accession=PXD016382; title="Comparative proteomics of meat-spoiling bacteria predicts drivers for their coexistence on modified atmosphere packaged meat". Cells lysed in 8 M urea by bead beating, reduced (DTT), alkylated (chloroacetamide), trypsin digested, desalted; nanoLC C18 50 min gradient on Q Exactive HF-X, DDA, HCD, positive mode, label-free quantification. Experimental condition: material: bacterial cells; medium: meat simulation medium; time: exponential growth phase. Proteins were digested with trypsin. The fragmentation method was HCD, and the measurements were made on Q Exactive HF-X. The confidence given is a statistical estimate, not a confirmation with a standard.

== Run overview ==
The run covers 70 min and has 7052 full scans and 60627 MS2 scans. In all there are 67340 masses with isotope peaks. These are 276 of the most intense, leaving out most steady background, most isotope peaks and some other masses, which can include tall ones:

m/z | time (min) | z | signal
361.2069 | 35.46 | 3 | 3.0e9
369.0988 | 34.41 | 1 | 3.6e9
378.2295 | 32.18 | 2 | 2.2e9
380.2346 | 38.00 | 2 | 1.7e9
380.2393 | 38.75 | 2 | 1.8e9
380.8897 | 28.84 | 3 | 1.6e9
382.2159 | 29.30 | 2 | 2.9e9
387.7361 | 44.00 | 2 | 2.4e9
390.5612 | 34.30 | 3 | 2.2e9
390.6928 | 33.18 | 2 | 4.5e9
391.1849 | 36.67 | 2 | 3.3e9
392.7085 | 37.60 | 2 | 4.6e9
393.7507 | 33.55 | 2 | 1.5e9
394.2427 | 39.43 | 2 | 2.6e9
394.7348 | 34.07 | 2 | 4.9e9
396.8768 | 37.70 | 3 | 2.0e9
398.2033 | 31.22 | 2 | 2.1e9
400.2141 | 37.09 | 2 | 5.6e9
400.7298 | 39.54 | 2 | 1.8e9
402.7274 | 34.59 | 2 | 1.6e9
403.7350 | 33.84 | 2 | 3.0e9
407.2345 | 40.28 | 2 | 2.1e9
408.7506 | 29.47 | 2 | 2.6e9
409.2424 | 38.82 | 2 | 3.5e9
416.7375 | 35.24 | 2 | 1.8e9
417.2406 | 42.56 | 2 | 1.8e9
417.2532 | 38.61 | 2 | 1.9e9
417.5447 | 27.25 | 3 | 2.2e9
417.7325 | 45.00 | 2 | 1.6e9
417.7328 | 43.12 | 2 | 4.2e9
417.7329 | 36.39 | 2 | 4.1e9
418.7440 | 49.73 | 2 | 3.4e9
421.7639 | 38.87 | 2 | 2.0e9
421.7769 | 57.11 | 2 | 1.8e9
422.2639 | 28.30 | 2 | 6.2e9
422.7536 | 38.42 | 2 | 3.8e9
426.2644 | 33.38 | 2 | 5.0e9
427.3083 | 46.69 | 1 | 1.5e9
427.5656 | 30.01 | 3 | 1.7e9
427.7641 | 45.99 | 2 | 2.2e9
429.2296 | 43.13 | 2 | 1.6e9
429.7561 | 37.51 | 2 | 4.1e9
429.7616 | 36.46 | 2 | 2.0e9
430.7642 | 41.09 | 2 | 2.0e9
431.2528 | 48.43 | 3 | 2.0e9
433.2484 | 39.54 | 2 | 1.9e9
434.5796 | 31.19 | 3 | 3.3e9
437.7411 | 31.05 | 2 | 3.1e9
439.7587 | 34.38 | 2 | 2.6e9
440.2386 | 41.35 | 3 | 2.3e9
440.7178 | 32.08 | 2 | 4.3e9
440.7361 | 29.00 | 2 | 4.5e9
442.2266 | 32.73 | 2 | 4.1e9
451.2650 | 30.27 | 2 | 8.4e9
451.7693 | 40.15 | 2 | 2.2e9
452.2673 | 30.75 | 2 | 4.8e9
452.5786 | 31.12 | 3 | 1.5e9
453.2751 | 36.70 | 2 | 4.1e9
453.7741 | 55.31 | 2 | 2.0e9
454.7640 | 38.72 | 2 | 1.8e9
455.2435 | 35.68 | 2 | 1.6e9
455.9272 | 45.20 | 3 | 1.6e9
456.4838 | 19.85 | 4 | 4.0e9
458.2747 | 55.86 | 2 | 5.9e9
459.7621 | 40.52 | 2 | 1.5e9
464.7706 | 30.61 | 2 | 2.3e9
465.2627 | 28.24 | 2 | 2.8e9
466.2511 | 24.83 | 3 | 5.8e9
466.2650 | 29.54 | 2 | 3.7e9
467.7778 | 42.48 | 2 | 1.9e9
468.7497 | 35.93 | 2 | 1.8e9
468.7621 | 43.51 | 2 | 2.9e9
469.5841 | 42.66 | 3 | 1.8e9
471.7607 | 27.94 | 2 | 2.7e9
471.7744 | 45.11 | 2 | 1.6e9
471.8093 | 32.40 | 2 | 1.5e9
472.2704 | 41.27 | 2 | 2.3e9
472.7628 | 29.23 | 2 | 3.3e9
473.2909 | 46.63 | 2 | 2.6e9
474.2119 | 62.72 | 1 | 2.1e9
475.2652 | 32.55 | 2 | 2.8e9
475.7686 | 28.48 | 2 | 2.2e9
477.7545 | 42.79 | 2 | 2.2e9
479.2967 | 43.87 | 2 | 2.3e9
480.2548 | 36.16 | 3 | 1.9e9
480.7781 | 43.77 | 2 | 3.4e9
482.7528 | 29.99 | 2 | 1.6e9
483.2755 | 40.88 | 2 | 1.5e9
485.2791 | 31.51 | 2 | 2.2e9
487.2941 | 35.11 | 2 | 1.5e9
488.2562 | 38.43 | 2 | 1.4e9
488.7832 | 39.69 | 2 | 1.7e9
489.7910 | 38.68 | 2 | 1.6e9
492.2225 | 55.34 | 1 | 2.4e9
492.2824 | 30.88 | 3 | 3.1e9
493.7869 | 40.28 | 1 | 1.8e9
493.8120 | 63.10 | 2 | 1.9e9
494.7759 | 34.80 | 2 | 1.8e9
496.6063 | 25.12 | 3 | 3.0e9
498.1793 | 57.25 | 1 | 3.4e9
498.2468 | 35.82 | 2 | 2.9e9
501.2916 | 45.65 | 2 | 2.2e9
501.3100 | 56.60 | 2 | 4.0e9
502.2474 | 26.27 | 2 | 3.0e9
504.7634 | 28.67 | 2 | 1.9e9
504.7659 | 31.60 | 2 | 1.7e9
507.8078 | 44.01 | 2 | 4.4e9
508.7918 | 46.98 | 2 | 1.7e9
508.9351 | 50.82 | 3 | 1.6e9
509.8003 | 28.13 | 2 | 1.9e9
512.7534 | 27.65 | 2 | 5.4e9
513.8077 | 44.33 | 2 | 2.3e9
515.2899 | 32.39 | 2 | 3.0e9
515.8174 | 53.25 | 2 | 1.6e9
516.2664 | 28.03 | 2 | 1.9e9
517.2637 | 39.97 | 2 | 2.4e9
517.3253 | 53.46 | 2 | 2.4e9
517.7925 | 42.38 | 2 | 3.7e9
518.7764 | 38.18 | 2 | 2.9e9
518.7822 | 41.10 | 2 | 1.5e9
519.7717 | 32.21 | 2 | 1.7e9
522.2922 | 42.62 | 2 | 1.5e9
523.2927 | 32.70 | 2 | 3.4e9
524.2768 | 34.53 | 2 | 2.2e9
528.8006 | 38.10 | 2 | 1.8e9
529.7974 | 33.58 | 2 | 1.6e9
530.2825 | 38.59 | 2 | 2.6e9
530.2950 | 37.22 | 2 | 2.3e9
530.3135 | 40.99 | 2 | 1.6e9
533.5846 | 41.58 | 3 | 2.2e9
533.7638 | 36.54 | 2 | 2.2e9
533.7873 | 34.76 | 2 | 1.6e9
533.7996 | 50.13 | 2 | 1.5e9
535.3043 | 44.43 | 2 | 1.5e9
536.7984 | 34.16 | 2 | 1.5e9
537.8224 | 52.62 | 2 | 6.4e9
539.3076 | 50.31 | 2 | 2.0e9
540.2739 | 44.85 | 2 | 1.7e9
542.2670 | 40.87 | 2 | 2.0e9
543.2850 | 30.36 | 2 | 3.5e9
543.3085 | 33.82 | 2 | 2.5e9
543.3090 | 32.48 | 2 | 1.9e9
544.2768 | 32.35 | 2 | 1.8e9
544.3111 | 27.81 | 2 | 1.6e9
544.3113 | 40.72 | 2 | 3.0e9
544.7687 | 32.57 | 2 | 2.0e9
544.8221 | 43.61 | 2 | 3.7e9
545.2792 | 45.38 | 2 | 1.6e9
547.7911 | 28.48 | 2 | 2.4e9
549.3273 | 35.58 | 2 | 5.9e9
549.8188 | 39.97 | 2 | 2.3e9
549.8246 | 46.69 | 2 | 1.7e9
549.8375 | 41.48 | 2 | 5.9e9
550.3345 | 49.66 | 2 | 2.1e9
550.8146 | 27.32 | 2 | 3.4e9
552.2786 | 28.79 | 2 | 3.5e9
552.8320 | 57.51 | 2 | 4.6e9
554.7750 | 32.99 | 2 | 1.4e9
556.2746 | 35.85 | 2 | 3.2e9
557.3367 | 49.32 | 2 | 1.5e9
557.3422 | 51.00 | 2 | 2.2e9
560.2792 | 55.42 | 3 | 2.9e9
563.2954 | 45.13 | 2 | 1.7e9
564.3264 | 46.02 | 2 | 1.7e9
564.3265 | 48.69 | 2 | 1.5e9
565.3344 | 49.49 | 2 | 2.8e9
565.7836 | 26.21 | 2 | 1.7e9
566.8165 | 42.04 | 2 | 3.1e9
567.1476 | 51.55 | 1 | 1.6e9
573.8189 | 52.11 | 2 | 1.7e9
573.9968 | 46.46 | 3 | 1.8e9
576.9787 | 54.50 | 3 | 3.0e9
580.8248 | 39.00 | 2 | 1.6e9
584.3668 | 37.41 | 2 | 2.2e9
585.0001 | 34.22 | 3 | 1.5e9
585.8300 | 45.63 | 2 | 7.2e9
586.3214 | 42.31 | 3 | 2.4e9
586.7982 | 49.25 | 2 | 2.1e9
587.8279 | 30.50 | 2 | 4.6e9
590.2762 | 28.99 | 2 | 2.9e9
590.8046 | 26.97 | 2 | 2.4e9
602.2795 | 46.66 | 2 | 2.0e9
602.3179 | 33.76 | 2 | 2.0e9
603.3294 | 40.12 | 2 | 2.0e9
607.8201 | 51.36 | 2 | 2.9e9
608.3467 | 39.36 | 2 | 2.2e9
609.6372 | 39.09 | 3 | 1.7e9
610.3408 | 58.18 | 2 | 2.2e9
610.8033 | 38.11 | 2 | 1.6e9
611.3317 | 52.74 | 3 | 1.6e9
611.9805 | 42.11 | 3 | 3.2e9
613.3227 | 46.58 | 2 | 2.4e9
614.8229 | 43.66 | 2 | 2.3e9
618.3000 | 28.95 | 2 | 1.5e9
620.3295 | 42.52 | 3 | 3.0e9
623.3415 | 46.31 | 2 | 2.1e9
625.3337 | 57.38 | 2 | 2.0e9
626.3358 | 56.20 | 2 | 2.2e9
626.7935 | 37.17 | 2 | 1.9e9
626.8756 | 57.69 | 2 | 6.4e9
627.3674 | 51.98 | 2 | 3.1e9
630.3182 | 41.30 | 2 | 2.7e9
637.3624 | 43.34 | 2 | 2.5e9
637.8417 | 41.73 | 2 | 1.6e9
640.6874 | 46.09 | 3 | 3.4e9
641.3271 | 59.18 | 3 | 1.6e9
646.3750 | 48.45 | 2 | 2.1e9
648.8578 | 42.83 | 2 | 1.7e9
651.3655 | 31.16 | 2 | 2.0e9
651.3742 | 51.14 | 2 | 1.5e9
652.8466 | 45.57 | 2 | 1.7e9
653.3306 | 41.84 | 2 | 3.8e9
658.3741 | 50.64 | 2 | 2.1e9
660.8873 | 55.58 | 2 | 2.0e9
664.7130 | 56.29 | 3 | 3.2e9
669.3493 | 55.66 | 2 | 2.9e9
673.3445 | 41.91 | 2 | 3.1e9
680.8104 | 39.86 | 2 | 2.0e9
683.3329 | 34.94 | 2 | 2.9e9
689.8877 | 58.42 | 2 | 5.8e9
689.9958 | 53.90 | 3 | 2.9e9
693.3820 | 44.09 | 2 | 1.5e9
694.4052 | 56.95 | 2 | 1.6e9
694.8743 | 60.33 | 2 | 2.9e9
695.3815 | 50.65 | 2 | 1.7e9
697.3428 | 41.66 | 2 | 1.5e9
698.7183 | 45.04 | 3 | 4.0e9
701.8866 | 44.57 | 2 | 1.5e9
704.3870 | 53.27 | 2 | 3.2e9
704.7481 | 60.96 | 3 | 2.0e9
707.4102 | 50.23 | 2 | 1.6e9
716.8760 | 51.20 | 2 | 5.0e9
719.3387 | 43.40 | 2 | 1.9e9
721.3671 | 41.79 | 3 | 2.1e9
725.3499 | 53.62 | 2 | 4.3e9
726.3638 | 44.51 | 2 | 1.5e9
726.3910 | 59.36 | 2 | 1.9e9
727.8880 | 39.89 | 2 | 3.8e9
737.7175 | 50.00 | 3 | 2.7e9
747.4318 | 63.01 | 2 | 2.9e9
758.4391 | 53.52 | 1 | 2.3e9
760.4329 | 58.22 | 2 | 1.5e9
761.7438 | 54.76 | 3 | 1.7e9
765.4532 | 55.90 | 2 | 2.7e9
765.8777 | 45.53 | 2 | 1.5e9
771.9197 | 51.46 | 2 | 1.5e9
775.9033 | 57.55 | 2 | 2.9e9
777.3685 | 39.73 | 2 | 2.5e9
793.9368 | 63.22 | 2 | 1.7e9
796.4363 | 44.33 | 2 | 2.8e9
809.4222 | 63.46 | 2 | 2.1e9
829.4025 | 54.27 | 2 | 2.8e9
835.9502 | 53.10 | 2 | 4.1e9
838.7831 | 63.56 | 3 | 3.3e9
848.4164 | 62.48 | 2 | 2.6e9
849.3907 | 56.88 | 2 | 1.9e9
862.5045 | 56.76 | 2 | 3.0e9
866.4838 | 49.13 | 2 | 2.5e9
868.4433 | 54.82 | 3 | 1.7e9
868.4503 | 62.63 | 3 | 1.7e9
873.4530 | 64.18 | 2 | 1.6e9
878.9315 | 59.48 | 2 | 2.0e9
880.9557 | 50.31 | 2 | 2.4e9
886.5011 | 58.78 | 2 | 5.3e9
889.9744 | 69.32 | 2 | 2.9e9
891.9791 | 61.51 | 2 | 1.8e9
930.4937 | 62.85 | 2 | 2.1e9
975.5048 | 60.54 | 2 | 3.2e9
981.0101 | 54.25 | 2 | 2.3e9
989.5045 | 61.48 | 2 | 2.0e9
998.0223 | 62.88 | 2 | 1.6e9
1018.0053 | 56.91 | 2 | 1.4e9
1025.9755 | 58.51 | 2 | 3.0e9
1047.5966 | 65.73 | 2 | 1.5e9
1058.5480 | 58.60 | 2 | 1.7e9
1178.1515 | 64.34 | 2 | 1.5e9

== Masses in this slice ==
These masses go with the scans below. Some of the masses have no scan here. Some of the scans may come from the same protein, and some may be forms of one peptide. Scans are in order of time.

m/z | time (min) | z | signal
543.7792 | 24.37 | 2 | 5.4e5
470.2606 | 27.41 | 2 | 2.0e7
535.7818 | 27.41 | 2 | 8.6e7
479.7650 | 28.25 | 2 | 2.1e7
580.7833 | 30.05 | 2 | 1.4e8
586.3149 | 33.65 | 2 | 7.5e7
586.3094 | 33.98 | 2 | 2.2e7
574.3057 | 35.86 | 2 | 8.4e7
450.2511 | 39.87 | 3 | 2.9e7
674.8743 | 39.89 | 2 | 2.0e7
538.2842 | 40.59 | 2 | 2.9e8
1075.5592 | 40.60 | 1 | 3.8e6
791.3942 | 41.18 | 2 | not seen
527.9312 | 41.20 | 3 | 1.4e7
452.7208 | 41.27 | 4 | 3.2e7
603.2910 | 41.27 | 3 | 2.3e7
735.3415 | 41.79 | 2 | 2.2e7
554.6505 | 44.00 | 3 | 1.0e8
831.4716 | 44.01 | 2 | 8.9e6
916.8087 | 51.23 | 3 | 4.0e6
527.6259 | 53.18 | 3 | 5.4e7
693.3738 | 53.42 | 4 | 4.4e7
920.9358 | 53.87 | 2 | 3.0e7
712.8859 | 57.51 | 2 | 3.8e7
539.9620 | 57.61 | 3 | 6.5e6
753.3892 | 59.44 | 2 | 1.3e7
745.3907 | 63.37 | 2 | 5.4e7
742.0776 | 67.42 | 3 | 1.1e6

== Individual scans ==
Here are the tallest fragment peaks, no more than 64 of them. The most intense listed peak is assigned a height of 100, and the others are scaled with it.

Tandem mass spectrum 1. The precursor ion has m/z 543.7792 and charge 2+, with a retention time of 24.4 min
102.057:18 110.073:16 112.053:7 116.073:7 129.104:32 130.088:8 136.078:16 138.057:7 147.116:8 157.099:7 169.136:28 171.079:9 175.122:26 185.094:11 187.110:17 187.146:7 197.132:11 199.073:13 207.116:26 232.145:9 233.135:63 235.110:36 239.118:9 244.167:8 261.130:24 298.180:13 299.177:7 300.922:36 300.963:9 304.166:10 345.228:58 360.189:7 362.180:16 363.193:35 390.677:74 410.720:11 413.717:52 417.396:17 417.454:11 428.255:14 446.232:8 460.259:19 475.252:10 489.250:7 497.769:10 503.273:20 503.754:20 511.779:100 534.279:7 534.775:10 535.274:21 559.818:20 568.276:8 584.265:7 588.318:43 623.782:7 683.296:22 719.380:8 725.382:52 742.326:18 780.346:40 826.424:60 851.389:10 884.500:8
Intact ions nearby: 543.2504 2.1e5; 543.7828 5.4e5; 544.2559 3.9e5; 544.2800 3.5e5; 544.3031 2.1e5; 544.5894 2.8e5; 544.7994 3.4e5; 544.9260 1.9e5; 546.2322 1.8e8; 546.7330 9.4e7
Assignment: M[+15.9949]ITHQDIGR (0.99)
Protein: Translation initiation factor IF-3 (infC, A0AB35FYH2)
Assigned peaks:
y_1 175.122
y_2 232.145
y_3 345.228
y_4 460.259
y_5 588.318
y_6 725.382
y_6 2+ 363.193
y_7 826.424
y_7 2+ 413.717
b_2 261.130
b_3 362.180
b_6 742.326
b_2-CH4SO 197.132
b_3-CH4SO 298.180
a_2 233.135
prec-CH4SO 2+ 511.779
prec-H2O 2+ 534.775
prec-NH3 2+ 535.274
Imm-H 110.073

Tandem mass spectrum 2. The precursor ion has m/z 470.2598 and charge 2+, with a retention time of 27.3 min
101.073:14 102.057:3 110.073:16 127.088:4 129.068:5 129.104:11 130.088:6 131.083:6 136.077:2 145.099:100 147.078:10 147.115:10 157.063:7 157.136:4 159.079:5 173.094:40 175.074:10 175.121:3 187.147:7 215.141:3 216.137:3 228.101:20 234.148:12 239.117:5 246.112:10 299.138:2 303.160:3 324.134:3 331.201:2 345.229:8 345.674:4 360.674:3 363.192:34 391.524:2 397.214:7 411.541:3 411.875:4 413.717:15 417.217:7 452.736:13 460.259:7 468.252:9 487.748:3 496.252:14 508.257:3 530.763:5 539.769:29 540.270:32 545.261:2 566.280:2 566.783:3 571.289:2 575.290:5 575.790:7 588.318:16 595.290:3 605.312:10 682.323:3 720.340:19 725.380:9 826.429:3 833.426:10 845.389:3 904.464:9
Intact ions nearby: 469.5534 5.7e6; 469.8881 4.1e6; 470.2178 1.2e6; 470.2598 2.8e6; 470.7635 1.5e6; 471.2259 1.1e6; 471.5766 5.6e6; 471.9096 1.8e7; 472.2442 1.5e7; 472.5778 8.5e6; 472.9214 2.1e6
Compared with scan 1, this peptide measures about 147.04 Da lighter. Shared peaks include scan 1's y_1, y_3, y_4, y_5, y_6, y_6 2+, y_7 and y_7 2+. Shifted by that mass: that scan's b_3 to 215.141 (b_2 here), b_6 to 595.290 (b_5 here).
Assignment: ITHQDIGR (0.99)
Protein: Translation initiation factor IF-3 (infC, A0AB35FYH2)
Assigned peaks:
y_1 175.121
y_3 345.229
y_4 460.259
y_5 588.318
y_6 725.380
y_6 2+ 363.192
y_7 826.429
y_7 2+ 413.717
b_2 215.141
b_5 595.290
y_5-NH3 571.289
a_2 187.147
Imm-Q 101.073
Imm-H 110.073

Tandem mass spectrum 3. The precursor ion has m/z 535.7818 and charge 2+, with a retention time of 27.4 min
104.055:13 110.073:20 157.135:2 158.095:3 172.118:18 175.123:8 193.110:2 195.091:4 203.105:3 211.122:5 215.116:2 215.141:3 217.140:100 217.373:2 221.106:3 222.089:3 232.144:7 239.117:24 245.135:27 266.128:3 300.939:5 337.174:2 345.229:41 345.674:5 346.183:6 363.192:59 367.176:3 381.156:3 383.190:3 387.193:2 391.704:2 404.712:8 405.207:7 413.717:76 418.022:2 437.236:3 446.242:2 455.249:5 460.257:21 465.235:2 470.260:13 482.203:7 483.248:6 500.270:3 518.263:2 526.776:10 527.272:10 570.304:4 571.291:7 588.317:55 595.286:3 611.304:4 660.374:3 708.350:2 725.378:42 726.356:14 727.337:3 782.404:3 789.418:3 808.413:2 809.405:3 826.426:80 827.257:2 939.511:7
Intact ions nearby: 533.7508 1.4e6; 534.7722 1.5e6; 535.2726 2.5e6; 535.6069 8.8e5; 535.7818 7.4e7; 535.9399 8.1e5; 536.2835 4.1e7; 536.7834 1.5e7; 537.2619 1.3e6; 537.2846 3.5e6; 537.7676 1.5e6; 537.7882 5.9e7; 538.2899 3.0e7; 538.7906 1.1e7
Relative to scan 1, the neutral mass is about 15.99 Da lighter. Recurring here: scan 1's y_2, y_3, y_4, y_5, y_6, y_6 2+, y_7 and y_7 2+. Moved by the same mass: scan 1's b_2 to 245.135, b_3 to 346.183.
Assignment: MITHQDIGR (0.99)
Protein: Translation initiation factor IF-3 (infC, A0AB35FYH2)
Assigned peaks:
y_1 175.123
y_2 232.144
y_3 345.229
y_4 460.257
y_5 588.317
y_6 725.378
y_6 2+ 363.192
y_7 826.426
y_7 2+ 413.717
y_8 939.511
y_8 2+ 470.260
b_2 245.135
b_3 346.183
b_4 483.248
b_5 611.304
y_1-NH3 158.095
y_2-NH3 215.116
y_5-H2O 570.304
y_5-NH3 571.291
y_6-NH3 708.350
y_7-H2O 808.413
y_7-NH3 809.405
y_7-H2O 2+ 404.712
y_7-NH3 2+ 405.207
b_4-H2O 465.235
a_2 217.140
a_4 455.249
prec-H2O 2+ 526.776
prec-NH3 2+ 527.272
TH-CO internal 211.122
IT internal 215.141
TH-H2O internal 221.106
TH internal 239.117
HQ internal 266.128
THQ internal 367.176
HQD internal 381.156
THQD internal 482.203
Imm-M 104.055
Imm-H 110.073

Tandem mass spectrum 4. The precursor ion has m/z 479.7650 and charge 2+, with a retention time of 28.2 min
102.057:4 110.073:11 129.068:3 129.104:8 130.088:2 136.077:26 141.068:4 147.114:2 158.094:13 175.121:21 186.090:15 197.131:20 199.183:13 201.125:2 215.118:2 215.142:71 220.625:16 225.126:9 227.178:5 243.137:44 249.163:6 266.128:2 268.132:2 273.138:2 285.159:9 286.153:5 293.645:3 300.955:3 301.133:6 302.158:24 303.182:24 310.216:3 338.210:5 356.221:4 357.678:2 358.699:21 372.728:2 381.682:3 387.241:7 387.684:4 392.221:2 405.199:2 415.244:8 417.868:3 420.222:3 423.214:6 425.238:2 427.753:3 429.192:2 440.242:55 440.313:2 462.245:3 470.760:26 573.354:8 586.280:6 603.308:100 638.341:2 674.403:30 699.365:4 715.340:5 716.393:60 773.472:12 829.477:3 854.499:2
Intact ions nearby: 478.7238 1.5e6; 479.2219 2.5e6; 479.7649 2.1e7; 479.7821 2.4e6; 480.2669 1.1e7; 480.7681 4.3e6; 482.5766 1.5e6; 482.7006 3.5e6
Assignment: ELIYHQR (0.99)
Protein: Protein translocase subunit SecA (secA, A0AB35G0V7)
Assigned peaks:
y_1 175.121
y_2 303.182
y_3 440.242
y_4 603.308
y_4 2+ 302.158
y_5 716.393
y_5 2+ 358.699
y_6 829.477
y_6 2+ 415.244
b_2 243.137
b_3 356.221
y_1-NH3 158.094
y_2-NH3 286.153
y_3-NH3 423.214
y_4-NH3 586.280
y_4-NH3 2+ 293.645
y_5-NH3 699.365
b_2-H2O 225.126
b_3-H2O 338.210
b_5-H2O 638.341
a_1 102.057
a_2 215.142
prec-H2O 2+ 470.760
LI-CO internal 199.183
LI internal 227.178
HQ internal 266.128
YH-CO internal 273.138
YH internal 301.133
YHQ internal 429.192
Imm-H 110.073
Imm-Y 136.077

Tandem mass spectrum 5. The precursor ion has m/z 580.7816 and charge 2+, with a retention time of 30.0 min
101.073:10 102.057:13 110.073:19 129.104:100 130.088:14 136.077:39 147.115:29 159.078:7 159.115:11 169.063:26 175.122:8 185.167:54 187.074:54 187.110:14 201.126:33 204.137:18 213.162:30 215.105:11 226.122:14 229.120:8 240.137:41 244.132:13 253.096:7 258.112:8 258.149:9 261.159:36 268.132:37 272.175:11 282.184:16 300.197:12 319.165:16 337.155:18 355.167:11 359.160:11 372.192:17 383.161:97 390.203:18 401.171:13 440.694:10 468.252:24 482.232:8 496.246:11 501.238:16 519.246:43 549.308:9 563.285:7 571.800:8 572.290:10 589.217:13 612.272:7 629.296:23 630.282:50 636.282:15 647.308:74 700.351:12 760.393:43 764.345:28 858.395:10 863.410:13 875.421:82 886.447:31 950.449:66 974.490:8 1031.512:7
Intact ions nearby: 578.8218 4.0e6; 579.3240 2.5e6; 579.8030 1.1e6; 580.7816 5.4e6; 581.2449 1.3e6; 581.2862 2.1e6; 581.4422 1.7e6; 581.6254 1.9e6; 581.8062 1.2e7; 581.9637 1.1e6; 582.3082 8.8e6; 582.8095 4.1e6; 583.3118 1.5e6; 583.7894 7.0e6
Assignment: EGVDIQEENK (0.99)
Protein: Protein translocase subunit SecA (secA, A0AB35G0V7)
Assigned peaks:
y_1 147.115
y_2 261.159
y_3 390.203
y_4 519.246
y_5 647.308
y_6 760.393
y_7 875.421
y_8 974.490
y_9 1031.512
b_2 187.074
b_4 401.171
y_1-H2O 129.104
y_1-NH3 130.088
y_2-NH3 244.132
y_3-H2O 372.192
y_4-H2O 501.238
y_5-H2O 629.296
y_5-NH3 630.282
y_7-NH3 858.395
b_2-H2O 169.063
b_3-H2O 268.132
b_4-H2O 383.161
b_5-H2O 496.246
a_1 102.057
a_2 159.078
a_3 258.149
VD-CO internal 187.110
DI-CO internal 201.126
VD internal 215.105
DI internal 229.120
QE internal 258.112
Imm-Q 101.073

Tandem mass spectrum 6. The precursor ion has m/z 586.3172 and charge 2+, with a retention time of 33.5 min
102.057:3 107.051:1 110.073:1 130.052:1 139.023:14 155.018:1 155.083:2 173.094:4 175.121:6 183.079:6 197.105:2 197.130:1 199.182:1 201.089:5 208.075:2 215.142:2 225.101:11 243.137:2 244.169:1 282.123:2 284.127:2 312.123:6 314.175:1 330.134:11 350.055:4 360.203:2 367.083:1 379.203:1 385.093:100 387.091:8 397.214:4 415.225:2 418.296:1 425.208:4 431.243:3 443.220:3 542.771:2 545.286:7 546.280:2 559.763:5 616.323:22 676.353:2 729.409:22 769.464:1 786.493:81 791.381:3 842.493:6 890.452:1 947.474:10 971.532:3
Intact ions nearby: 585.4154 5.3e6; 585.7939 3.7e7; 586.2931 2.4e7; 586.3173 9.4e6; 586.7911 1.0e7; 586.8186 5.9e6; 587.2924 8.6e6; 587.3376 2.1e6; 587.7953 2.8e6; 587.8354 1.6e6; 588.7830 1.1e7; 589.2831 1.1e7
Assignment: EAEIIANAGQR (0.99)
Protein: Protein translocase subunit SecA (secA, A0AB35G0V7)
Assigned peaks:
y_1 175.121
y_3 360.203
y_4 431.243
y_5 545.286
y_6 616.323
y_7 729.409
y_8 842.493
y_9 971.532
b_2 201.089
b_3 330.134
b_4 443.220
b_2-H2O 183.079
b_3-H2O 312.123
b_4-H2O 425.208
a_1 102.057
a_2 173.094
a_4 415.225
AEI internal 314.175
Looks chimeric with: SHGVDMVVGDR/2 at m/z 586.29, with b_2 225.101, b_3 282.123, y_6 676.353, y_7 791.381, y_8 890.452, y_9 947.474

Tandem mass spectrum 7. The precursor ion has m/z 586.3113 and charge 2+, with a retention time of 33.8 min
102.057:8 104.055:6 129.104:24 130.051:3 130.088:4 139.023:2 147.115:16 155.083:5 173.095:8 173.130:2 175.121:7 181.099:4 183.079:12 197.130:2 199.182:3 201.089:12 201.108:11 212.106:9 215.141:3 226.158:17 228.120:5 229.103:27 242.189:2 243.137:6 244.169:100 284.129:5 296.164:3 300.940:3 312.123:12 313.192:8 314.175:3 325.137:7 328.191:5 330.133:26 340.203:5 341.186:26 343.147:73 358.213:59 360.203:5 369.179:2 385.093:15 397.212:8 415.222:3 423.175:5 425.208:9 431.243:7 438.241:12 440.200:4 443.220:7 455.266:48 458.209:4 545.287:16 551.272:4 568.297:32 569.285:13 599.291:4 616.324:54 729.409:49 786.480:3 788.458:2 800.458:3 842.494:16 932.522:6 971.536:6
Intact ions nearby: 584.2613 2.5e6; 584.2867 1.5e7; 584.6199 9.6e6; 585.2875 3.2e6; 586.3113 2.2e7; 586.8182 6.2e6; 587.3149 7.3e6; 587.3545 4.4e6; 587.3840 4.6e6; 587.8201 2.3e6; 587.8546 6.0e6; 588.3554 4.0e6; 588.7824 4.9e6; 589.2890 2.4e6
The same precursor as scan 6 and at about the same time. The peaks in common include that scan's y_1, y_3, y_4, y_5, y_6, y_7, y_8 and y_9.
Assignment: EAEIIANAGQR (0.90)
Protein: Protein translocase subunit SecA (secA, A0AB35G0V7)
Assigned peaks:
y_1 175.121
y_3 360.203
y_4 431.243
y_5 545.287
y_6 616.324
y_7 729.409
y_8 842.494
y_9 971.536
b_2 201.089
b_3 330.133
b_4 443.220
y_6-NH3 599.291
b_2-H2O 183.079
b_3-H2O 312.123
b_4-H2O 425.208
a_1 102.057
a_2 173.095
a_4 415.222
AEI-H2O internal 296.164
AEI internal 314.175

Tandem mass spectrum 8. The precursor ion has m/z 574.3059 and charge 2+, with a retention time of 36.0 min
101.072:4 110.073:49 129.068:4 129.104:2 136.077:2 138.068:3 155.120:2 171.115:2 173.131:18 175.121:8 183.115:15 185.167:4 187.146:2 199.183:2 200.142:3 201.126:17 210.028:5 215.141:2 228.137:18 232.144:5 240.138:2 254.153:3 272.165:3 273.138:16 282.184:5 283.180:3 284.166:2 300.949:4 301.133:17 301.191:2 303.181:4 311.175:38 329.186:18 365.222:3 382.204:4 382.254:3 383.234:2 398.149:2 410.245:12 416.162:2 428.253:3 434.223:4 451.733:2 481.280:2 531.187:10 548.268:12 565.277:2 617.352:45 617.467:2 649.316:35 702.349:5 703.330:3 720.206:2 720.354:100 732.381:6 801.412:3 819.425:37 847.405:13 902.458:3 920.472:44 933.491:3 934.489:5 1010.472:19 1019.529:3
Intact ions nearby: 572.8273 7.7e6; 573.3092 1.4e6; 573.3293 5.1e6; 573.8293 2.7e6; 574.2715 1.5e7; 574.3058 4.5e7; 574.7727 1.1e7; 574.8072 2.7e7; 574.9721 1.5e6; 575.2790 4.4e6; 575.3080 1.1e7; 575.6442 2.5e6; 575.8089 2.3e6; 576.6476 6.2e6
Assignment: GAVTVATNMAGR (0.99)
Protein: Protein translocase subunit SecA (secA, A0AB35G0V7)
Assigned peaks:
y_1 175.121
y_2 232.144
y_3 303.181
y_4 434.223
y_5 548.268
y_6 649.316
y_7 720.354
y_8 819.425
y_9 920.472
b_2 129.068
b_3 228.137
b_4 329.186
b_5 428.253
y_7-H2O 702.349
y_7-NH3 703.330
y_8-H2O 801.412
y_9-H2O 902.458
y_9-H2O 2+ 451.733
b_4-H2O 311.175
b_5-H2O 410.245
b_6-H2O 481.280
a_2 101.072
a_3 200.142
a_4 301.191
AV internal 171.115
VT-CO internal 173.131
VT-H2O internal 183.115
VT internal 201.126
AVT-H2O internal 254.153
AVT internal 272.165
Looks chimeric with: HYDDPMTIR/2 at m/z 574.27, with b_2 301.133, b_3 416.162, b_4 531.187, y_5 617.352, y_6 732.381, y_7 847.405, y_8 1010.472

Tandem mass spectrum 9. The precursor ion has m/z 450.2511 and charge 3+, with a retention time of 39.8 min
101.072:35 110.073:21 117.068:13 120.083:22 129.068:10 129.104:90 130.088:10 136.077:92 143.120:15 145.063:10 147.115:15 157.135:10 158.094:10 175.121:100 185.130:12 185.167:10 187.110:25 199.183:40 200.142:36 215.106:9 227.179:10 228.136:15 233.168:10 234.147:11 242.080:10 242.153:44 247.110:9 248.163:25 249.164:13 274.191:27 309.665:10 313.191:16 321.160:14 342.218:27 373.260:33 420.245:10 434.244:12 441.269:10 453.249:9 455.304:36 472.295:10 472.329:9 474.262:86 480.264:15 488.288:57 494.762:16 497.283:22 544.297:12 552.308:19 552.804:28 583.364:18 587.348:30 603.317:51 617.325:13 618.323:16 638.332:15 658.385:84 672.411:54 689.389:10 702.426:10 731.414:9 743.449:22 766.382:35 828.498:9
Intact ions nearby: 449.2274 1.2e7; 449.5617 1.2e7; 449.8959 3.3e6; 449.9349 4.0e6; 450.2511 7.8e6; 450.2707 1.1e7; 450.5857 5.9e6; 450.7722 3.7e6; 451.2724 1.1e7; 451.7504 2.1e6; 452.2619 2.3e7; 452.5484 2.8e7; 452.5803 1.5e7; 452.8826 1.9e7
Assignment: KNVLQYDDVVR (0.99)
Protein: Protein translocase subunit SecA (secA, A0AB35G0V7)
Assigned peaks:
y_1 175.121
y_2 274.191
y_3 373.260
y_4 488.288
y_5 603.317
y_6 766.382
b_3 342.218
b_4 455.304
b_5 583.364
y_1-NH3 158.094
Imm-Q 101.072
Imm-Y 136.077

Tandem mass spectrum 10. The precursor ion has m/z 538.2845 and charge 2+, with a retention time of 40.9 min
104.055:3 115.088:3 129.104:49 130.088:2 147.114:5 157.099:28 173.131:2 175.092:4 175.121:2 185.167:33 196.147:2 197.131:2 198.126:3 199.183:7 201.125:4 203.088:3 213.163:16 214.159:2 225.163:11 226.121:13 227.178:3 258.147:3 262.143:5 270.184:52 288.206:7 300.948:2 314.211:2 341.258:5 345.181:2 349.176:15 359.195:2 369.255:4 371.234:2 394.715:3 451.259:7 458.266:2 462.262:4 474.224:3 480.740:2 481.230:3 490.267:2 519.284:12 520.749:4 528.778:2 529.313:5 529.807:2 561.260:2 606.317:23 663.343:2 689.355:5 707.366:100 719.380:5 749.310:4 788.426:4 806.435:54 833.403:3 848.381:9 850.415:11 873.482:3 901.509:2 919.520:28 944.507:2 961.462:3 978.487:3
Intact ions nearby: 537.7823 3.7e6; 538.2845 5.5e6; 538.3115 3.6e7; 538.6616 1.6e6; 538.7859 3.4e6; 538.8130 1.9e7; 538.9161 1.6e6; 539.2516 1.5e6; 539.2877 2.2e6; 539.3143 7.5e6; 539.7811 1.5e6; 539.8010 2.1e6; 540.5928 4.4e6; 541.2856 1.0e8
Assignment: MAAELNDIAK (0.90)
Protein: Translation initiation factor IF-3 (infC, A0AB35FYH2)
Assigned peaks:
y_1 147.114
y_8 873.482
y_9 944.507
b_2 203.088
y_1-H2O 129.104
y_1-NH3 130.088
y_2-NH3 201.125
y_3-NH3 314.211
a_2 175.092
Imm-M 104.055

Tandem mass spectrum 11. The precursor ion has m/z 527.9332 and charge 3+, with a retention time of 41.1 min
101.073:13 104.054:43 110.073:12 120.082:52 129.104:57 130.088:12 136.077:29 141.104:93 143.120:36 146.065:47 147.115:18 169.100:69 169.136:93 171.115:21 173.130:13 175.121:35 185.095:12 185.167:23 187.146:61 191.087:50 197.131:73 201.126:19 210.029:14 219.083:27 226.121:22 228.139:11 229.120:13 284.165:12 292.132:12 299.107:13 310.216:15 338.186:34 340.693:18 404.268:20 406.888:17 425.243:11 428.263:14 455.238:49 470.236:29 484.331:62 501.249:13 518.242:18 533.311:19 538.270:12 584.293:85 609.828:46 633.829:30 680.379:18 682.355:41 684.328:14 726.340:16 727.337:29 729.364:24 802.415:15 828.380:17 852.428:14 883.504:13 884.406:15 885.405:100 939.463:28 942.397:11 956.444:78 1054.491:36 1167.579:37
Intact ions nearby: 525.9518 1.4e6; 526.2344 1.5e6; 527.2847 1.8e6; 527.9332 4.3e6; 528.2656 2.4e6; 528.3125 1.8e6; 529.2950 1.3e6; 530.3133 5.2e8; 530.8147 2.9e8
Assignment: MSPVIDSGDFETRK (0.99)
Protein: Translation initiation factor IF-3 (infC, A0AB35FYH2)
Assigned peaks:
y_1 147.115
y_3 404.268
y_4 533.311
y_5 680.379
y_5 2+ 340.693
y_7 852.428
y_8 939.463
y_8 2+ 470.236
y_9 1054.491
y_10 1167.579
y_10 2+ 584.293
y_11 2+ 633.829
y_12 2+ 682.355
y_12 3+ 455.238
b_2 219.083
y_1-H2O 129.104
y_1-NH3 130.088
a_2 191.087
SPV internal 284.165
PVI internal 310.216
PVID internal 425.243
Imm-M 104.054
Imm-F 120.082

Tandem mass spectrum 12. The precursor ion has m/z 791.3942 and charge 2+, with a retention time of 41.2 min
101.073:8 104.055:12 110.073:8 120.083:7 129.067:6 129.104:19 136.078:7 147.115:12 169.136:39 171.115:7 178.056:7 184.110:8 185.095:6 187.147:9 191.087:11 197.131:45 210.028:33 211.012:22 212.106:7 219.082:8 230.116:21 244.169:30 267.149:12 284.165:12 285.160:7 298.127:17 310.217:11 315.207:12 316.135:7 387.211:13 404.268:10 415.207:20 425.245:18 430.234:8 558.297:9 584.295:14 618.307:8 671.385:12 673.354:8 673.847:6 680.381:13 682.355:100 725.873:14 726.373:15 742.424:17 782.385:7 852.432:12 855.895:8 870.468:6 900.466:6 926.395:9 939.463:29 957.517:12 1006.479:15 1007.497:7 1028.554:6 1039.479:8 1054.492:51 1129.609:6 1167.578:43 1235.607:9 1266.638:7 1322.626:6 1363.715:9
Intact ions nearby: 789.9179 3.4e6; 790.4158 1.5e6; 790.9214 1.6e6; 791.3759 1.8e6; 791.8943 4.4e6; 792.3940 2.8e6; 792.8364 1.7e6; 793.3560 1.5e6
Same neutral mass as scan 11, in a different charge state and at about the same time. The peaks in common include scan 11's y_3, y_5, y_7, y_8, y_9, y_10, y_10 2+ and y_12 2+.
Assignment: MSPVIDSGDFETRK (0.99)
Protein: Translation initiation factor IF-3 (infC, A0AB35FYH2)
Assigned peaks:
y_1 147.115
y_3 404.268
y_5 680.381
y_7 852.432
y_8 939.463
y_9 1054.492
y_10 1167.578
y_10 2+ 584.295
y_11 1266.638
y_12 1363.715
y_12 2+ 682.355
y_13 2+ 725.873
b_2 219.082
b_3 316.135
b_4 415.207
y_1-H2O 129.104
y_12-H2O 2+ 673.354
y_12-NH3 2+ 673.847
b_3-H2O 298.127
a_2 191.087
a_4 387.211
prec-H2O 2+ 782.385
PV-CO internal 169.136
SP internal 185.095
PV internal 197.131
SPV internal 284.165
PVI internal 310.217
PVID internal 425.245
Imm-M 104.055
Imm-F 120.083
y_13 2+ 13C 726.373

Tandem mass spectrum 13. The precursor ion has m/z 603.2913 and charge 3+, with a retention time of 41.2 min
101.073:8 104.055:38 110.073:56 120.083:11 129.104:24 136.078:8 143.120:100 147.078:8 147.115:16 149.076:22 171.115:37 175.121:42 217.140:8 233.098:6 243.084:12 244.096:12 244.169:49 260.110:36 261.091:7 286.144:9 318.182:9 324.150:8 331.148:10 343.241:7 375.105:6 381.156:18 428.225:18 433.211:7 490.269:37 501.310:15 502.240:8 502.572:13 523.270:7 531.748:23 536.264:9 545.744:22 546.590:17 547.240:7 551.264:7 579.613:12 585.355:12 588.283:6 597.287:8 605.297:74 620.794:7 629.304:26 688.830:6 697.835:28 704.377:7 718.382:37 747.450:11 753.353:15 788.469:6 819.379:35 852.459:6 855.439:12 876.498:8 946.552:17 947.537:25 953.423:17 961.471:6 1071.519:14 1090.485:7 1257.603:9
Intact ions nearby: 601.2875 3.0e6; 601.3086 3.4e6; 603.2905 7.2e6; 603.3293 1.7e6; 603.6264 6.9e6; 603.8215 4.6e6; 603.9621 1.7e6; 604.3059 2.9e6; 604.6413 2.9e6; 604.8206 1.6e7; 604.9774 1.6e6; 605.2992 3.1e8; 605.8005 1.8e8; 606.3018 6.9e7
Assignment: AVDQHWTDHIDSLDR (0.99)
Protein: Protein translocase subunit SecA (secA, A0AB35G0V7)
Assigned peaks:
y_1 175.121
y_4 490.269
y_5 605.297
y_6 718.382
y_7 855.439
y_7 2+ 428.225
y_9 1071.519
y_9 2+ 536.264
y_10 1257.603
y_10 2+ 629.304
y_11 2+ 697.835
y_13 2+ 819.379
y_13 3+ 546.590
y_14 3+ 579.613
b_2 171.115
b_3 286.144
b_5 551.264
b_8 953.423
b_9 1090.485
b_9 2+ 545.744
y_10-NH3 2+ 620.794
y_11-H2O 2+ 688.830
y_12-NH3 2+ 753.353
a_2 143.120
a_5 523.270
prec-H2O 3+ 597.287
DQ internal 244.096
HW internal 324.150
DQH internal 381.156
Imm-Q 101.073
Imm-H 110.073

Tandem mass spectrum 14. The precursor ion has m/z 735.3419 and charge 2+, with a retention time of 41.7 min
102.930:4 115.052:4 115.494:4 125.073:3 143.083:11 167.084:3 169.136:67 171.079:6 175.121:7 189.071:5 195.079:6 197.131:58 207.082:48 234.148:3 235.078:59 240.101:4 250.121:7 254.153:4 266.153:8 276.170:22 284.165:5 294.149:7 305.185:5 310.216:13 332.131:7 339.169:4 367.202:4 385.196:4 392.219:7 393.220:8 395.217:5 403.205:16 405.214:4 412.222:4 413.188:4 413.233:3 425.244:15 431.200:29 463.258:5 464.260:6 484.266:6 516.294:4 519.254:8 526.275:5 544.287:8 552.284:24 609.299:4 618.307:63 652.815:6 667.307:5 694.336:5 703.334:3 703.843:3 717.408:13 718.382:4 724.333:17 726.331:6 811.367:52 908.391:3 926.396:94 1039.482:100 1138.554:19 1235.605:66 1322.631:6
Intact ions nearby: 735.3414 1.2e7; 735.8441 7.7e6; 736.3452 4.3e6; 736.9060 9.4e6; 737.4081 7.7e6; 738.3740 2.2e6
Assignment: M[+15.9949]SPVIDSGDFETR (0.99)
Protein: Translation initiation factor IF-3 (infC, A0AB35FYH2)
Assigned peaks:
y_1 175.121
y_2 276.170
y_3 405.214
y_4 552.284
y_5 667.307
y_6 724.333
y_7 811.367
y_8 926.396
y_9 1039.482
y_10 1138.554
y_11 1235.605
y_11 2+ 618.307
y_12 1322.631
b_2 235.078
b_3 332.131
b_4 431.200
b_5 544.287
y_8-H2O 908.391
y_11-H2O 2+ 609.299
y_12-H2O 2+ 652.815
b_2-CH4SO 171.079
b_4-CH4SO 367.202
b_4-H2O 413.188
b_5-H2O 526.275
a_2 207.082
a_4 403.205
a_5 516.294
prec-H2O 2+ 726.331
PV-CO internal 169.136
PV internal 197.131
SPV-H2O internal 266.153
SPV internal 284.165
PVI internal 310.216
PVID internal 425.244

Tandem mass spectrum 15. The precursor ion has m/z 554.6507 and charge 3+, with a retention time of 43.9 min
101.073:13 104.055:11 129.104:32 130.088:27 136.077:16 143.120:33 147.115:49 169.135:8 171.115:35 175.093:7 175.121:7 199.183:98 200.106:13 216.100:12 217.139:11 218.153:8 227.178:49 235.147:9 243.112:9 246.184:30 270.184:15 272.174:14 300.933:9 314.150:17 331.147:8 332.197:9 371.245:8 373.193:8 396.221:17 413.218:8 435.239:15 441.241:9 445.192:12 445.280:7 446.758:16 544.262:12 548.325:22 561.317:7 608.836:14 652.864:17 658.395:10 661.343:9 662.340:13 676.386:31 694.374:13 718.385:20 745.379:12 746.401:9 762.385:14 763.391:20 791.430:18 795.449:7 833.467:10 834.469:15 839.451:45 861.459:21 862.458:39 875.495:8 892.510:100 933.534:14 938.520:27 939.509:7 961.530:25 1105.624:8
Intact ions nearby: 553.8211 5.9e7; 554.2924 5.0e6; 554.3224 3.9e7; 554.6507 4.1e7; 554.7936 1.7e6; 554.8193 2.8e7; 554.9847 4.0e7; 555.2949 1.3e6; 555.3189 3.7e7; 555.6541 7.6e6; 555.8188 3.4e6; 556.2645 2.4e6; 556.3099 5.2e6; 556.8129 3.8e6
Assignment: ILMAQNVPHNVLNAK (0.99)
Protein: Protein translocase subunit SecA (secA, A0AB35G0V7)
Assigned peaks:
y_1 147.115
y_2 218.153
y_3 332.197
y_4 445.280
y_6 658.395
y_7 795.449
y_8 892.510
y_8 2+ 446.758
y_10 1105.624
y_12 2+ 652.864
y_13 2+ 718.385
b_2 227.178
y_1-H2O 129.104
y_1-NH3 130.088
y_11-NH3 2+ 608.836
a_2 199.183
AQN internal 314.150
MAQ internal 331.147
AQNV internal 413.218
MAQN internal 445.192
PHNVL internal 561.317
Imm-Q 101.073
Imm-M 104.055

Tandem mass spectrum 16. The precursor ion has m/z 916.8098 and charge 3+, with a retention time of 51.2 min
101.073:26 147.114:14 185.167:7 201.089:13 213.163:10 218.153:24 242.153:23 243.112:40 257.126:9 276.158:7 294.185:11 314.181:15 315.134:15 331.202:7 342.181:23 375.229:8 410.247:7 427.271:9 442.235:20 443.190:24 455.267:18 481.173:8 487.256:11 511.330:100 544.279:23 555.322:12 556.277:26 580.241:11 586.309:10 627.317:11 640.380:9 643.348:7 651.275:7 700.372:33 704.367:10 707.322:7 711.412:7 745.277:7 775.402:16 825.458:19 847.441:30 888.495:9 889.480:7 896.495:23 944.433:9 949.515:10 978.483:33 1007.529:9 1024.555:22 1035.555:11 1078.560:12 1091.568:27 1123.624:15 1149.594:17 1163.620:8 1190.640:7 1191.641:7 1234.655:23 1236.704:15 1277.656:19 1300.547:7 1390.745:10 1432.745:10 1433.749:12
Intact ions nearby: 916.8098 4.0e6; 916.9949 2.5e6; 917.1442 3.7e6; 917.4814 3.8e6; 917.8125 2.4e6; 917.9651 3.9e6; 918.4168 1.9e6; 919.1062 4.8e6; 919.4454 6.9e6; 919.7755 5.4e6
Assignment: DAQQIANDSNQDLVLVQANAEPPVAK (0.99)
Protein: Translation initiation factor IF-3 (infC, A0AB35FYH2)
Assigned peaks:
y_1 147.114
y_2 218.153
y_5 511.330
y_6 640.380
y_7 711.412
y_8 825.458
y_9 896.495
y_10 1024.555
y_11 1123.624
y_12 1236.704
b_3 315.134
b_4 443.190
b_5 556.277
b_6 627.317
b_12 1300.547
y_10-NH3 1007.529
ANA internal 257.126
PPV internal 294.185
Imm-Q 101.073
Looks chimeric with: AELQIQAEAM[+15.9949]TAALVEK/2 at m/z 916.49, with b_2 201.089, y_2 276.158, y_3 375.229, b_4 442.235, b_5 555.322, y_9 949.515, y_10 1078.560, y_11 1149.594, y_12 1277.656, y_13 1390.745

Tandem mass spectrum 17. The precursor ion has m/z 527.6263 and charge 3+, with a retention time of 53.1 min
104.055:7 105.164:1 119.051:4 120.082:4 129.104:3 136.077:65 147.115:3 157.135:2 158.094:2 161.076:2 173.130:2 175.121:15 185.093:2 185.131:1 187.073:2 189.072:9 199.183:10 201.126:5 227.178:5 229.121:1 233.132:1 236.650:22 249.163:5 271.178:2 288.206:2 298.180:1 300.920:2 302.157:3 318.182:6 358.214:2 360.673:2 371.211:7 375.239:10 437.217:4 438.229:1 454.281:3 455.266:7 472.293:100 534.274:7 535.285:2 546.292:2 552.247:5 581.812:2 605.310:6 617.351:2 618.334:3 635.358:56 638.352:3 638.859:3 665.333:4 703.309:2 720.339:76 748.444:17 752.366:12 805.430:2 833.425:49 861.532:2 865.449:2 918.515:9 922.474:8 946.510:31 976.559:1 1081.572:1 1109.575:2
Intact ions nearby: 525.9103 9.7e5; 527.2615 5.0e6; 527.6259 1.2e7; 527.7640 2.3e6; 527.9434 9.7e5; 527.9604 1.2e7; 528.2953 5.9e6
Assignment: RVDYADLLYPSIR (0.99)
Protein: Protein translocase subunit SecA (secA, A0AB35G0V7)
Assigned peaks:
y_1 175.121
y_2 288.206
y_3 375.239
y_4 472.293
y_4 2+ 236.650
y_5 635.358
y_5 2+ 318.182
y_6 748.444
y_7 861.532
y_8 976.559
b_3 371.211
b_4 534.274
b_5 605.310
b_6 720.339
b_6 2+ 360.673
b_7 833.425
b_8 946.510
b_9 1109.575
y_1-NH3 158.094
y_2-NH3 271.178
y_3-NH3 358.214
y_4-H2O 454.281
y_4-NH3 455.266
y_5-H2O 617.351
y_5-NH3 618.334
b_2-NH3 2+ 120.082
b_6-NH3 703.309
a_7 805.430
a_8 918.515
SI-CO internal 173.130
PS internal 185.093
AD internal 187.073
LL-CO internal 199.183
SI internal 201.126
LL internal 227.178
DL internal 229.121
PSI internal 298.180
Imm-Y 136.077
Looks chimeric with: MGLSLDFDR/2 at m/z 527.26, with b_2 189.072, b_3 302.157, y_3 437.217, y_4 552.247, y_5 665.333, y_6 752.366, y_7 865.449, y_8 922.474

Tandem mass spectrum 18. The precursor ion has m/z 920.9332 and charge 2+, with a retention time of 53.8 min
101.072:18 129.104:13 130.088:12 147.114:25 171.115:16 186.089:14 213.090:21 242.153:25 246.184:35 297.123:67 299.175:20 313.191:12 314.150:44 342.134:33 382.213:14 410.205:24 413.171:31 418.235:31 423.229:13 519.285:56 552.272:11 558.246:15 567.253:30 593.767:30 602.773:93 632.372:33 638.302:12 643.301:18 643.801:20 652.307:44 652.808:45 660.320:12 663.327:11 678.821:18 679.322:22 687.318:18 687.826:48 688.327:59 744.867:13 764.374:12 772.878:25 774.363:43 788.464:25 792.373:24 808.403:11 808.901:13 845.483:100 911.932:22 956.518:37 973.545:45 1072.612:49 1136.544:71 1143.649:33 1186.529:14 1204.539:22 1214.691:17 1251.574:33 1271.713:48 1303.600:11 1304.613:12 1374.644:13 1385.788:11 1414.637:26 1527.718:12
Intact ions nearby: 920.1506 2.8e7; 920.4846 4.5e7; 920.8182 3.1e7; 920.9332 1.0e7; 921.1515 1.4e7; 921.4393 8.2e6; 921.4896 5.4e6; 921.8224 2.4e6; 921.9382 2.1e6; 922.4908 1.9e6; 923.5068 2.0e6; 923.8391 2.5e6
Assignment: QGQLYDPDQMLEFEK (0.99)
Protein: Protein translocase subunit SecA (secA, A0AB35G0V7)
Assigned peaks:
y_1 147.114
y_3 423.229
y_4 552.272
y_9 1136.544
y_10 1251.574
y_11 1414.637
y_12 1527.718
b_2 186.089
b_3 314.150
y_1-H2O 129.104
y_1-NH3 130.088
b_3-NH3 297.123
b_4-NH3 410.205
b_6-H2O 687.318
a_1 101.072
prec-H2O 2+ 911.932
GQL internal 299.175

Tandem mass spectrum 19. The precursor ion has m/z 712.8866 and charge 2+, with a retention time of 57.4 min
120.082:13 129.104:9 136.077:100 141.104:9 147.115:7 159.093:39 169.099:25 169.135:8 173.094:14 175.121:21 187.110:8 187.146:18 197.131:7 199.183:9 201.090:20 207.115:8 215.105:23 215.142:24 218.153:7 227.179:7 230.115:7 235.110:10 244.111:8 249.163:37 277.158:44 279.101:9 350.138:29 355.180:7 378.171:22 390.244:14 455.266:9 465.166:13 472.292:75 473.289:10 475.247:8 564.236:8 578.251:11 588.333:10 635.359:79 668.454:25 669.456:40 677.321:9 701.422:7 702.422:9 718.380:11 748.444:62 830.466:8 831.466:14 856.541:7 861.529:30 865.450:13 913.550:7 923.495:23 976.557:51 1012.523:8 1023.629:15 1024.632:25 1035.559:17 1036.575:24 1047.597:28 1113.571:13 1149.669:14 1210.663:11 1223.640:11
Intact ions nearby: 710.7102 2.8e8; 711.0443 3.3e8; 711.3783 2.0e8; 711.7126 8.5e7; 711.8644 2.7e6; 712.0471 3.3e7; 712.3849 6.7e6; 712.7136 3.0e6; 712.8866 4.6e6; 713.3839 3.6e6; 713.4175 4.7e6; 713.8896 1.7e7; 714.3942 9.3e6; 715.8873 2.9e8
Compared with scan 17, this peptide measures about 156.10 Da lighter. The peaks in common include that scan's y_1, y_4, y_5, y_6, y_7 and y_8. Moved by the same mass: that scan's b_4 to 378.171 (b_3 here), b_6 to 564.236 (b_5 here), b_7 to 677.321 (b_6 here).
Assignment: VDYADLLYPSIR (0.99)
Protein: Protein translocase subunit SecA (secA, A0AB35G0V7)
Assigned peaks:
y_1 175.121
y_4 472.292
y_5 635.359
y_6 748.444
y_7 861.529
y_8 976.557
y_9 1047.597
y_10 1210.663
b_2 215.105
b_3 378.171
b_5 564.236
b_6 677.321
y_4-NH3 455.266
a_2 187.110
LL-CO internal 199.183
YA-CO internal 207.115
LL internal 227.179
YA internal 235.110
DY internal 279.101
DYA internal 350.138
DYAD internal 465.166
Imm-Y 136.077
Looks chimeric with: LYLLSNDYLIAK/2 at m/z 713.42, with y_1 147.115, y_2 218.153, b_2 277.158, b_3 390.244, y_8 923.495, y_9 1036.575, y_10 1149.669

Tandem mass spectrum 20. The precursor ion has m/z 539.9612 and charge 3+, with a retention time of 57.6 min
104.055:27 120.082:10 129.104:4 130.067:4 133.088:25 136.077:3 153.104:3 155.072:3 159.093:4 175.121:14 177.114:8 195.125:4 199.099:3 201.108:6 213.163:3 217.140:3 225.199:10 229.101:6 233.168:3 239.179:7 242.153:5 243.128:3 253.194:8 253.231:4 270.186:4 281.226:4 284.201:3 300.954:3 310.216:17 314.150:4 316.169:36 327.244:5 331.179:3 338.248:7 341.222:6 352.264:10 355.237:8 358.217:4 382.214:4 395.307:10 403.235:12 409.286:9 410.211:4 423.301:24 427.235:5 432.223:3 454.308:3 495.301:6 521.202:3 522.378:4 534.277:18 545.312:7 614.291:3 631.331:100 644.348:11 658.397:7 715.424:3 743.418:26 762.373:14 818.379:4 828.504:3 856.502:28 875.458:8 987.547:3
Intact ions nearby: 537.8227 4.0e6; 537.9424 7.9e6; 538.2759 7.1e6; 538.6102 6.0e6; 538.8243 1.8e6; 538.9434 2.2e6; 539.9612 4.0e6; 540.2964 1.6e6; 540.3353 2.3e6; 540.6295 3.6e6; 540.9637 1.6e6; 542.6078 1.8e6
Assignment: KSLEWVLMPMVER (0.99)
Protein: Protein translocase subunit SecA (secA, A0AB35G0V7)
Assigned peaks:
y_1 175.121
y_3 403.235
y_4 534.277
y_5 631.331
y_5 2+ 316.169
y_6 762.373
y_7 875.458
b_5 644.348
b_6 743.418
b_7 856.502
b_8 987.547
a_6 715.424
a_7 828.504
MP-CO internal 201.108
VL internal 213.163
MP internal 229.101
Imm-M 104.055
Imm-W 159.093

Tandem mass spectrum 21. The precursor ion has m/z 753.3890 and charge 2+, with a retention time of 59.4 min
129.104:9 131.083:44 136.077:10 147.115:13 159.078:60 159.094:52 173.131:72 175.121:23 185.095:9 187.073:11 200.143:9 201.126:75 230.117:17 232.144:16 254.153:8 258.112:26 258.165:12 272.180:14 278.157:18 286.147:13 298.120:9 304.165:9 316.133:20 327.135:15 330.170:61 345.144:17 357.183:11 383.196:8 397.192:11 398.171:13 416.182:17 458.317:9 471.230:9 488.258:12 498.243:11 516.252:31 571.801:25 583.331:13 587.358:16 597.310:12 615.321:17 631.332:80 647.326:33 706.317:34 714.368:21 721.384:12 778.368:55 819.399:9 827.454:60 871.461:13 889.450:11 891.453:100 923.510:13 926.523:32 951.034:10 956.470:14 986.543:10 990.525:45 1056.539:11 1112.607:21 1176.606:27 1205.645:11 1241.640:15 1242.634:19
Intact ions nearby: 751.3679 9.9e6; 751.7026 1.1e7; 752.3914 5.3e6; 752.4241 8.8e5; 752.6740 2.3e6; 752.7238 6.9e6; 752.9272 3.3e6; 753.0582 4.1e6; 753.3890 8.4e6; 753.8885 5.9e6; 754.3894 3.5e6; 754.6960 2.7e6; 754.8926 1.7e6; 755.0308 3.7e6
Assignment: SLEWVLM[+15.9949]PMVER (0.85); or SLEWVLMPM[+15.9949]VER (0.15)
Too few site-determining ions to place the modification firmly.
Protein: Protein translocase subunit SecA (secA, A0AB35G0V7)
Assigned peaks (best match):
y_1 175.121
y_2 304.165
y_5 631.332
y_6 778.368
y_7 891.453
y_8 990.525
y_9 1176.606
b_2 201.126
b_3 330.170
b_4 516.252
b_5 615.321
y_6-CH4SO 714.368
y_7-CH4SO 827.454
y_8-CH4SO 926.523
y_9-CH4SO 1112.607
b_4-H2O 498.243
b_5-H2O 597.310
a_2 173.131
a_4 488.258
prec-CH4SO 2+ 721.384
EW-H2O internal 298.120
EW internal 316.133
Imm-W 159.094

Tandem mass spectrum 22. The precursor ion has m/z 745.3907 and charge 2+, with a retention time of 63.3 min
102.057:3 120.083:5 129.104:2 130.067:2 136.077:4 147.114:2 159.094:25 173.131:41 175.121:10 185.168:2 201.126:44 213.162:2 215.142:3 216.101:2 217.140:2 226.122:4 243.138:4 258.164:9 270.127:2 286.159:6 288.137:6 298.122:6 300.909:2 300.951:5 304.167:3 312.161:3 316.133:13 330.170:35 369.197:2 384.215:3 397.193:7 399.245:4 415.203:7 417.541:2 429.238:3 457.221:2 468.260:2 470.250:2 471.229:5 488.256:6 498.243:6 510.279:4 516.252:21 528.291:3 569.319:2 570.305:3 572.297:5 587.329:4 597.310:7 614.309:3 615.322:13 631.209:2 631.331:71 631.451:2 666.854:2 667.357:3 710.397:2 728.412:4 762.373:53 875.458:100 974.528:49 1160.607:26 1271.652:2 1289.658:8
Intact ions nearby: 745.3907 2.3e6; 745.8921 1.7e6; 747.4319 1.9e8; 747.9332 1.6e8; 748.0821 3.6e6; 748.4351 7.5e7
Against scan 21, this peptide measures about 16.00 Da lighter. Recurring here: that scan's b_2, b_3, b_4, b_5, y_1, y_2 and y_5. Shifted by that mass: that scan's y_6 to 762.373, y_7 to 875.458, y_8 to 974.528, y_9 to 1160.607.
Assignment: SLEWVLMPMVER (0.99)
Protein: Protein translocase subunit SecA (secA, A0AB35G0V7)
Assigned peaks:
y_1 175.121
y_2 304.167
y_5 631.331
y_6 762.373
y_7 875.458
y_8 974.528
y_9 1160.607
y_10 1289.658
b_2 201.126
b_3 330.170
b_4 516.252
b_5 615.322
b_6 728.412
y_5-NH3 614.309
y_9-NH3 2+ 572.297
y_10-H2O 1271.652
b_3-H2O 312.161
b_4-H2O 498.243
b_5-H2O 597.310
b_6-H2O 710.397
a_2 173.131
a_4 488.256
a_5 587.329
VL-CO internal 185.168
VL internal 213.162
LE-CO internal 215.142
LE internal 243.138
WV-CO internal 258.164
WV internal 286.159
EW-CO internal 288.137
EW-H2O internal 298.122
EW internal 316.133
EWV-H2O internal 397.193
WVL internal 399.245
EWV internal 415.203
LEWV internal 528.291
Imm-E 102.057
Imm-W 159.094

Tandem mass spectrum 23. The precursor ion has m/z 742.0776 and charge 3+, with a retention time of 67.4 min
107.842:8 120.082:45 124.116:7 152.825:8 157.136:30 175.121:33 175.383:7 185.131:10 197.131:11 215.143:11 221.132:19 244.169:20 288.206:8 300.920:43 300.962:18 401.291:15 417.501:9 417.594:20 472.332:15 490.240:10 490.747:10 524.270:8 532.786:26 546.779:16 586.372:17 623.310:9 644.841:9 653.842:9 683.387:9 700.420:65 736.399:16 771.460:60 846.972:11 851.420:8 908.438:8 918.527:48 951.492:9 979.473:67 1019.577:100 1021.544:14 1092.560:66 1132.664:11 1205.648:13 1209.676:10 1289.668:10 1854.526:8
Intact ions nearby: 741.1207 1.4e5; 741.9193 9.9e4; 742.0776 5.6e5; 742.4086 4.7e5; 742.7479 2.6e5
Assignment: AIDWHLDQIITFANNALIR (0.99)
Protein: Protein translocase subunit SecA (secA, A0AB35G0V7)
Assigned peaks:
y_1 175.121
y_2 288.206
y_3 401.291
y_4 472.332
y_5 586.372
y_6 700.420
y_7 771.460
y_8 918.527
y_9 1019.577
y_10 1132.664
b_2 185.131
b_5 623.310
b_7 851.420
b_8 979.473
b_8 2+ 490.240
b_9 1092.560
b_9 2+ 546.779
b_10 1205.648
b_11 2+ 653.842
y_6-NH3 683.387
b_11-NH3 1289.668
b_11-H2O 2+ 644.841
a_2 157.136
prec-NH3 3+ 736.399
IT-H2O internal 197.131
IT internal 215.143
Imm-F 120.082

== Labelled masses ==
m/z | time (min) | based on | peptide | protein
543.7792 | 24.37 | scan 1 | M[+15.9949]ITHQDIGR | infC
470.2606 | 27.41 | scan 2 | ITHQDIGR | infC
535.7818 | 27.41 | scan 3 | MITHQDIGR | infC
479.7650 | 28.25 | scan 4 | ELIYHQR | secA
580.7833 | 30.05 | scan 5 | EGVDIQEENK | secA
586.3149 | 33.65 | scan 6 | EAEIIANAGQR | secA
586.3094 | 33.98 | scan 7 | EAEIIANAGQR | secA
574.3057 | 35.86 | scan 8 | GAVTVATNMAGR | secA
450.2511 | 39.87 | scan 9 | KNVLQYDDVVR | secA
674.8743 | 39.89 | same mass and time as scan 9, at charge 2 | KNVLQYDDVVR | secA
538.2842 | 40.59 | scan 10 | MAAELNDIAK | infC
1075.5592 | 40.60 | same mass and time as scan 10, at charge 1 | MAAELNDIAK | infC
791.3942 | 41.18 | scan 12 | MSPVIDSGDFETRK | infC
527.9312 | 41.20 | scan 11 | MSPVIDSGDFETRK | infC
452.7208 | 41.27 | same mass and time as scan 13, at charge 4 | AVDQHWTDHIDSLDR | secA
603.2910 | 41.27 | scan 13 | AVDQHWTDHIDSLDR | secA
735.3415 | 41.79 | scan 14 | M[+15.9949]SPVIDSGDFETR | infC
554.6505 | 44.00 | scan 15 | ILMAQNVPHNVLNAK | secA
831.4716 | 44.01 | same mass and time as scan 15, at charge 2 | ILMAQNVPHNVLNAK | secA
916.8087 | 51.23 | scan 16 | DAQQIANDSNQDLVLVQANAEPPVAK | infC
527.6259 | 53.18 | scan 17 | RVDYADLLYPSIR | secA
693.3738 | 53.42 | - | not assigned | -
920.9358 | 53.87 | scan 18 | QGQLYDPDQMLEFEK | secA
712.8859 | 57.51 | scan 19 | VDYADLLYPSIR | secA
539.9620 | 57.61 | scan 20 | KSLEWVLMPMVER | secA
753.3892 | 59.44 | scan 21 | SLEWVLM[+15.9949]PMVER (site uncertain) | secA
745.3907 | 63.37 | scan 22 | SLEWVLMPMVER | secA
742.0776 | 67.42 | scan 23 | AIDWHLDQIITFANNALIR | secA

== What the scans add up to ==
- Scans 1, 2, 3, 10, 11, 12, 14 and 16: 6 peptides of Translation initiation factor IF-3 (infC, A0AB35FYH2). These scans cover residues 37-62, 94-107, 130-138 and 144-153 of its 175 residues.
- Scans 4, 5, 6, 7, 8, 9, 13, 15, 17, 18, 19, 20, 21, 22 and 23: 13 peptides of Protein translocase subunit SecA (secA, A0AB35G0V7). These scans cover residues 357-366, 416-428, 464-478, 483-505, 611-621, 625-631, 639-651, 666-684, 717-731 and 737-751 of its 804 residues.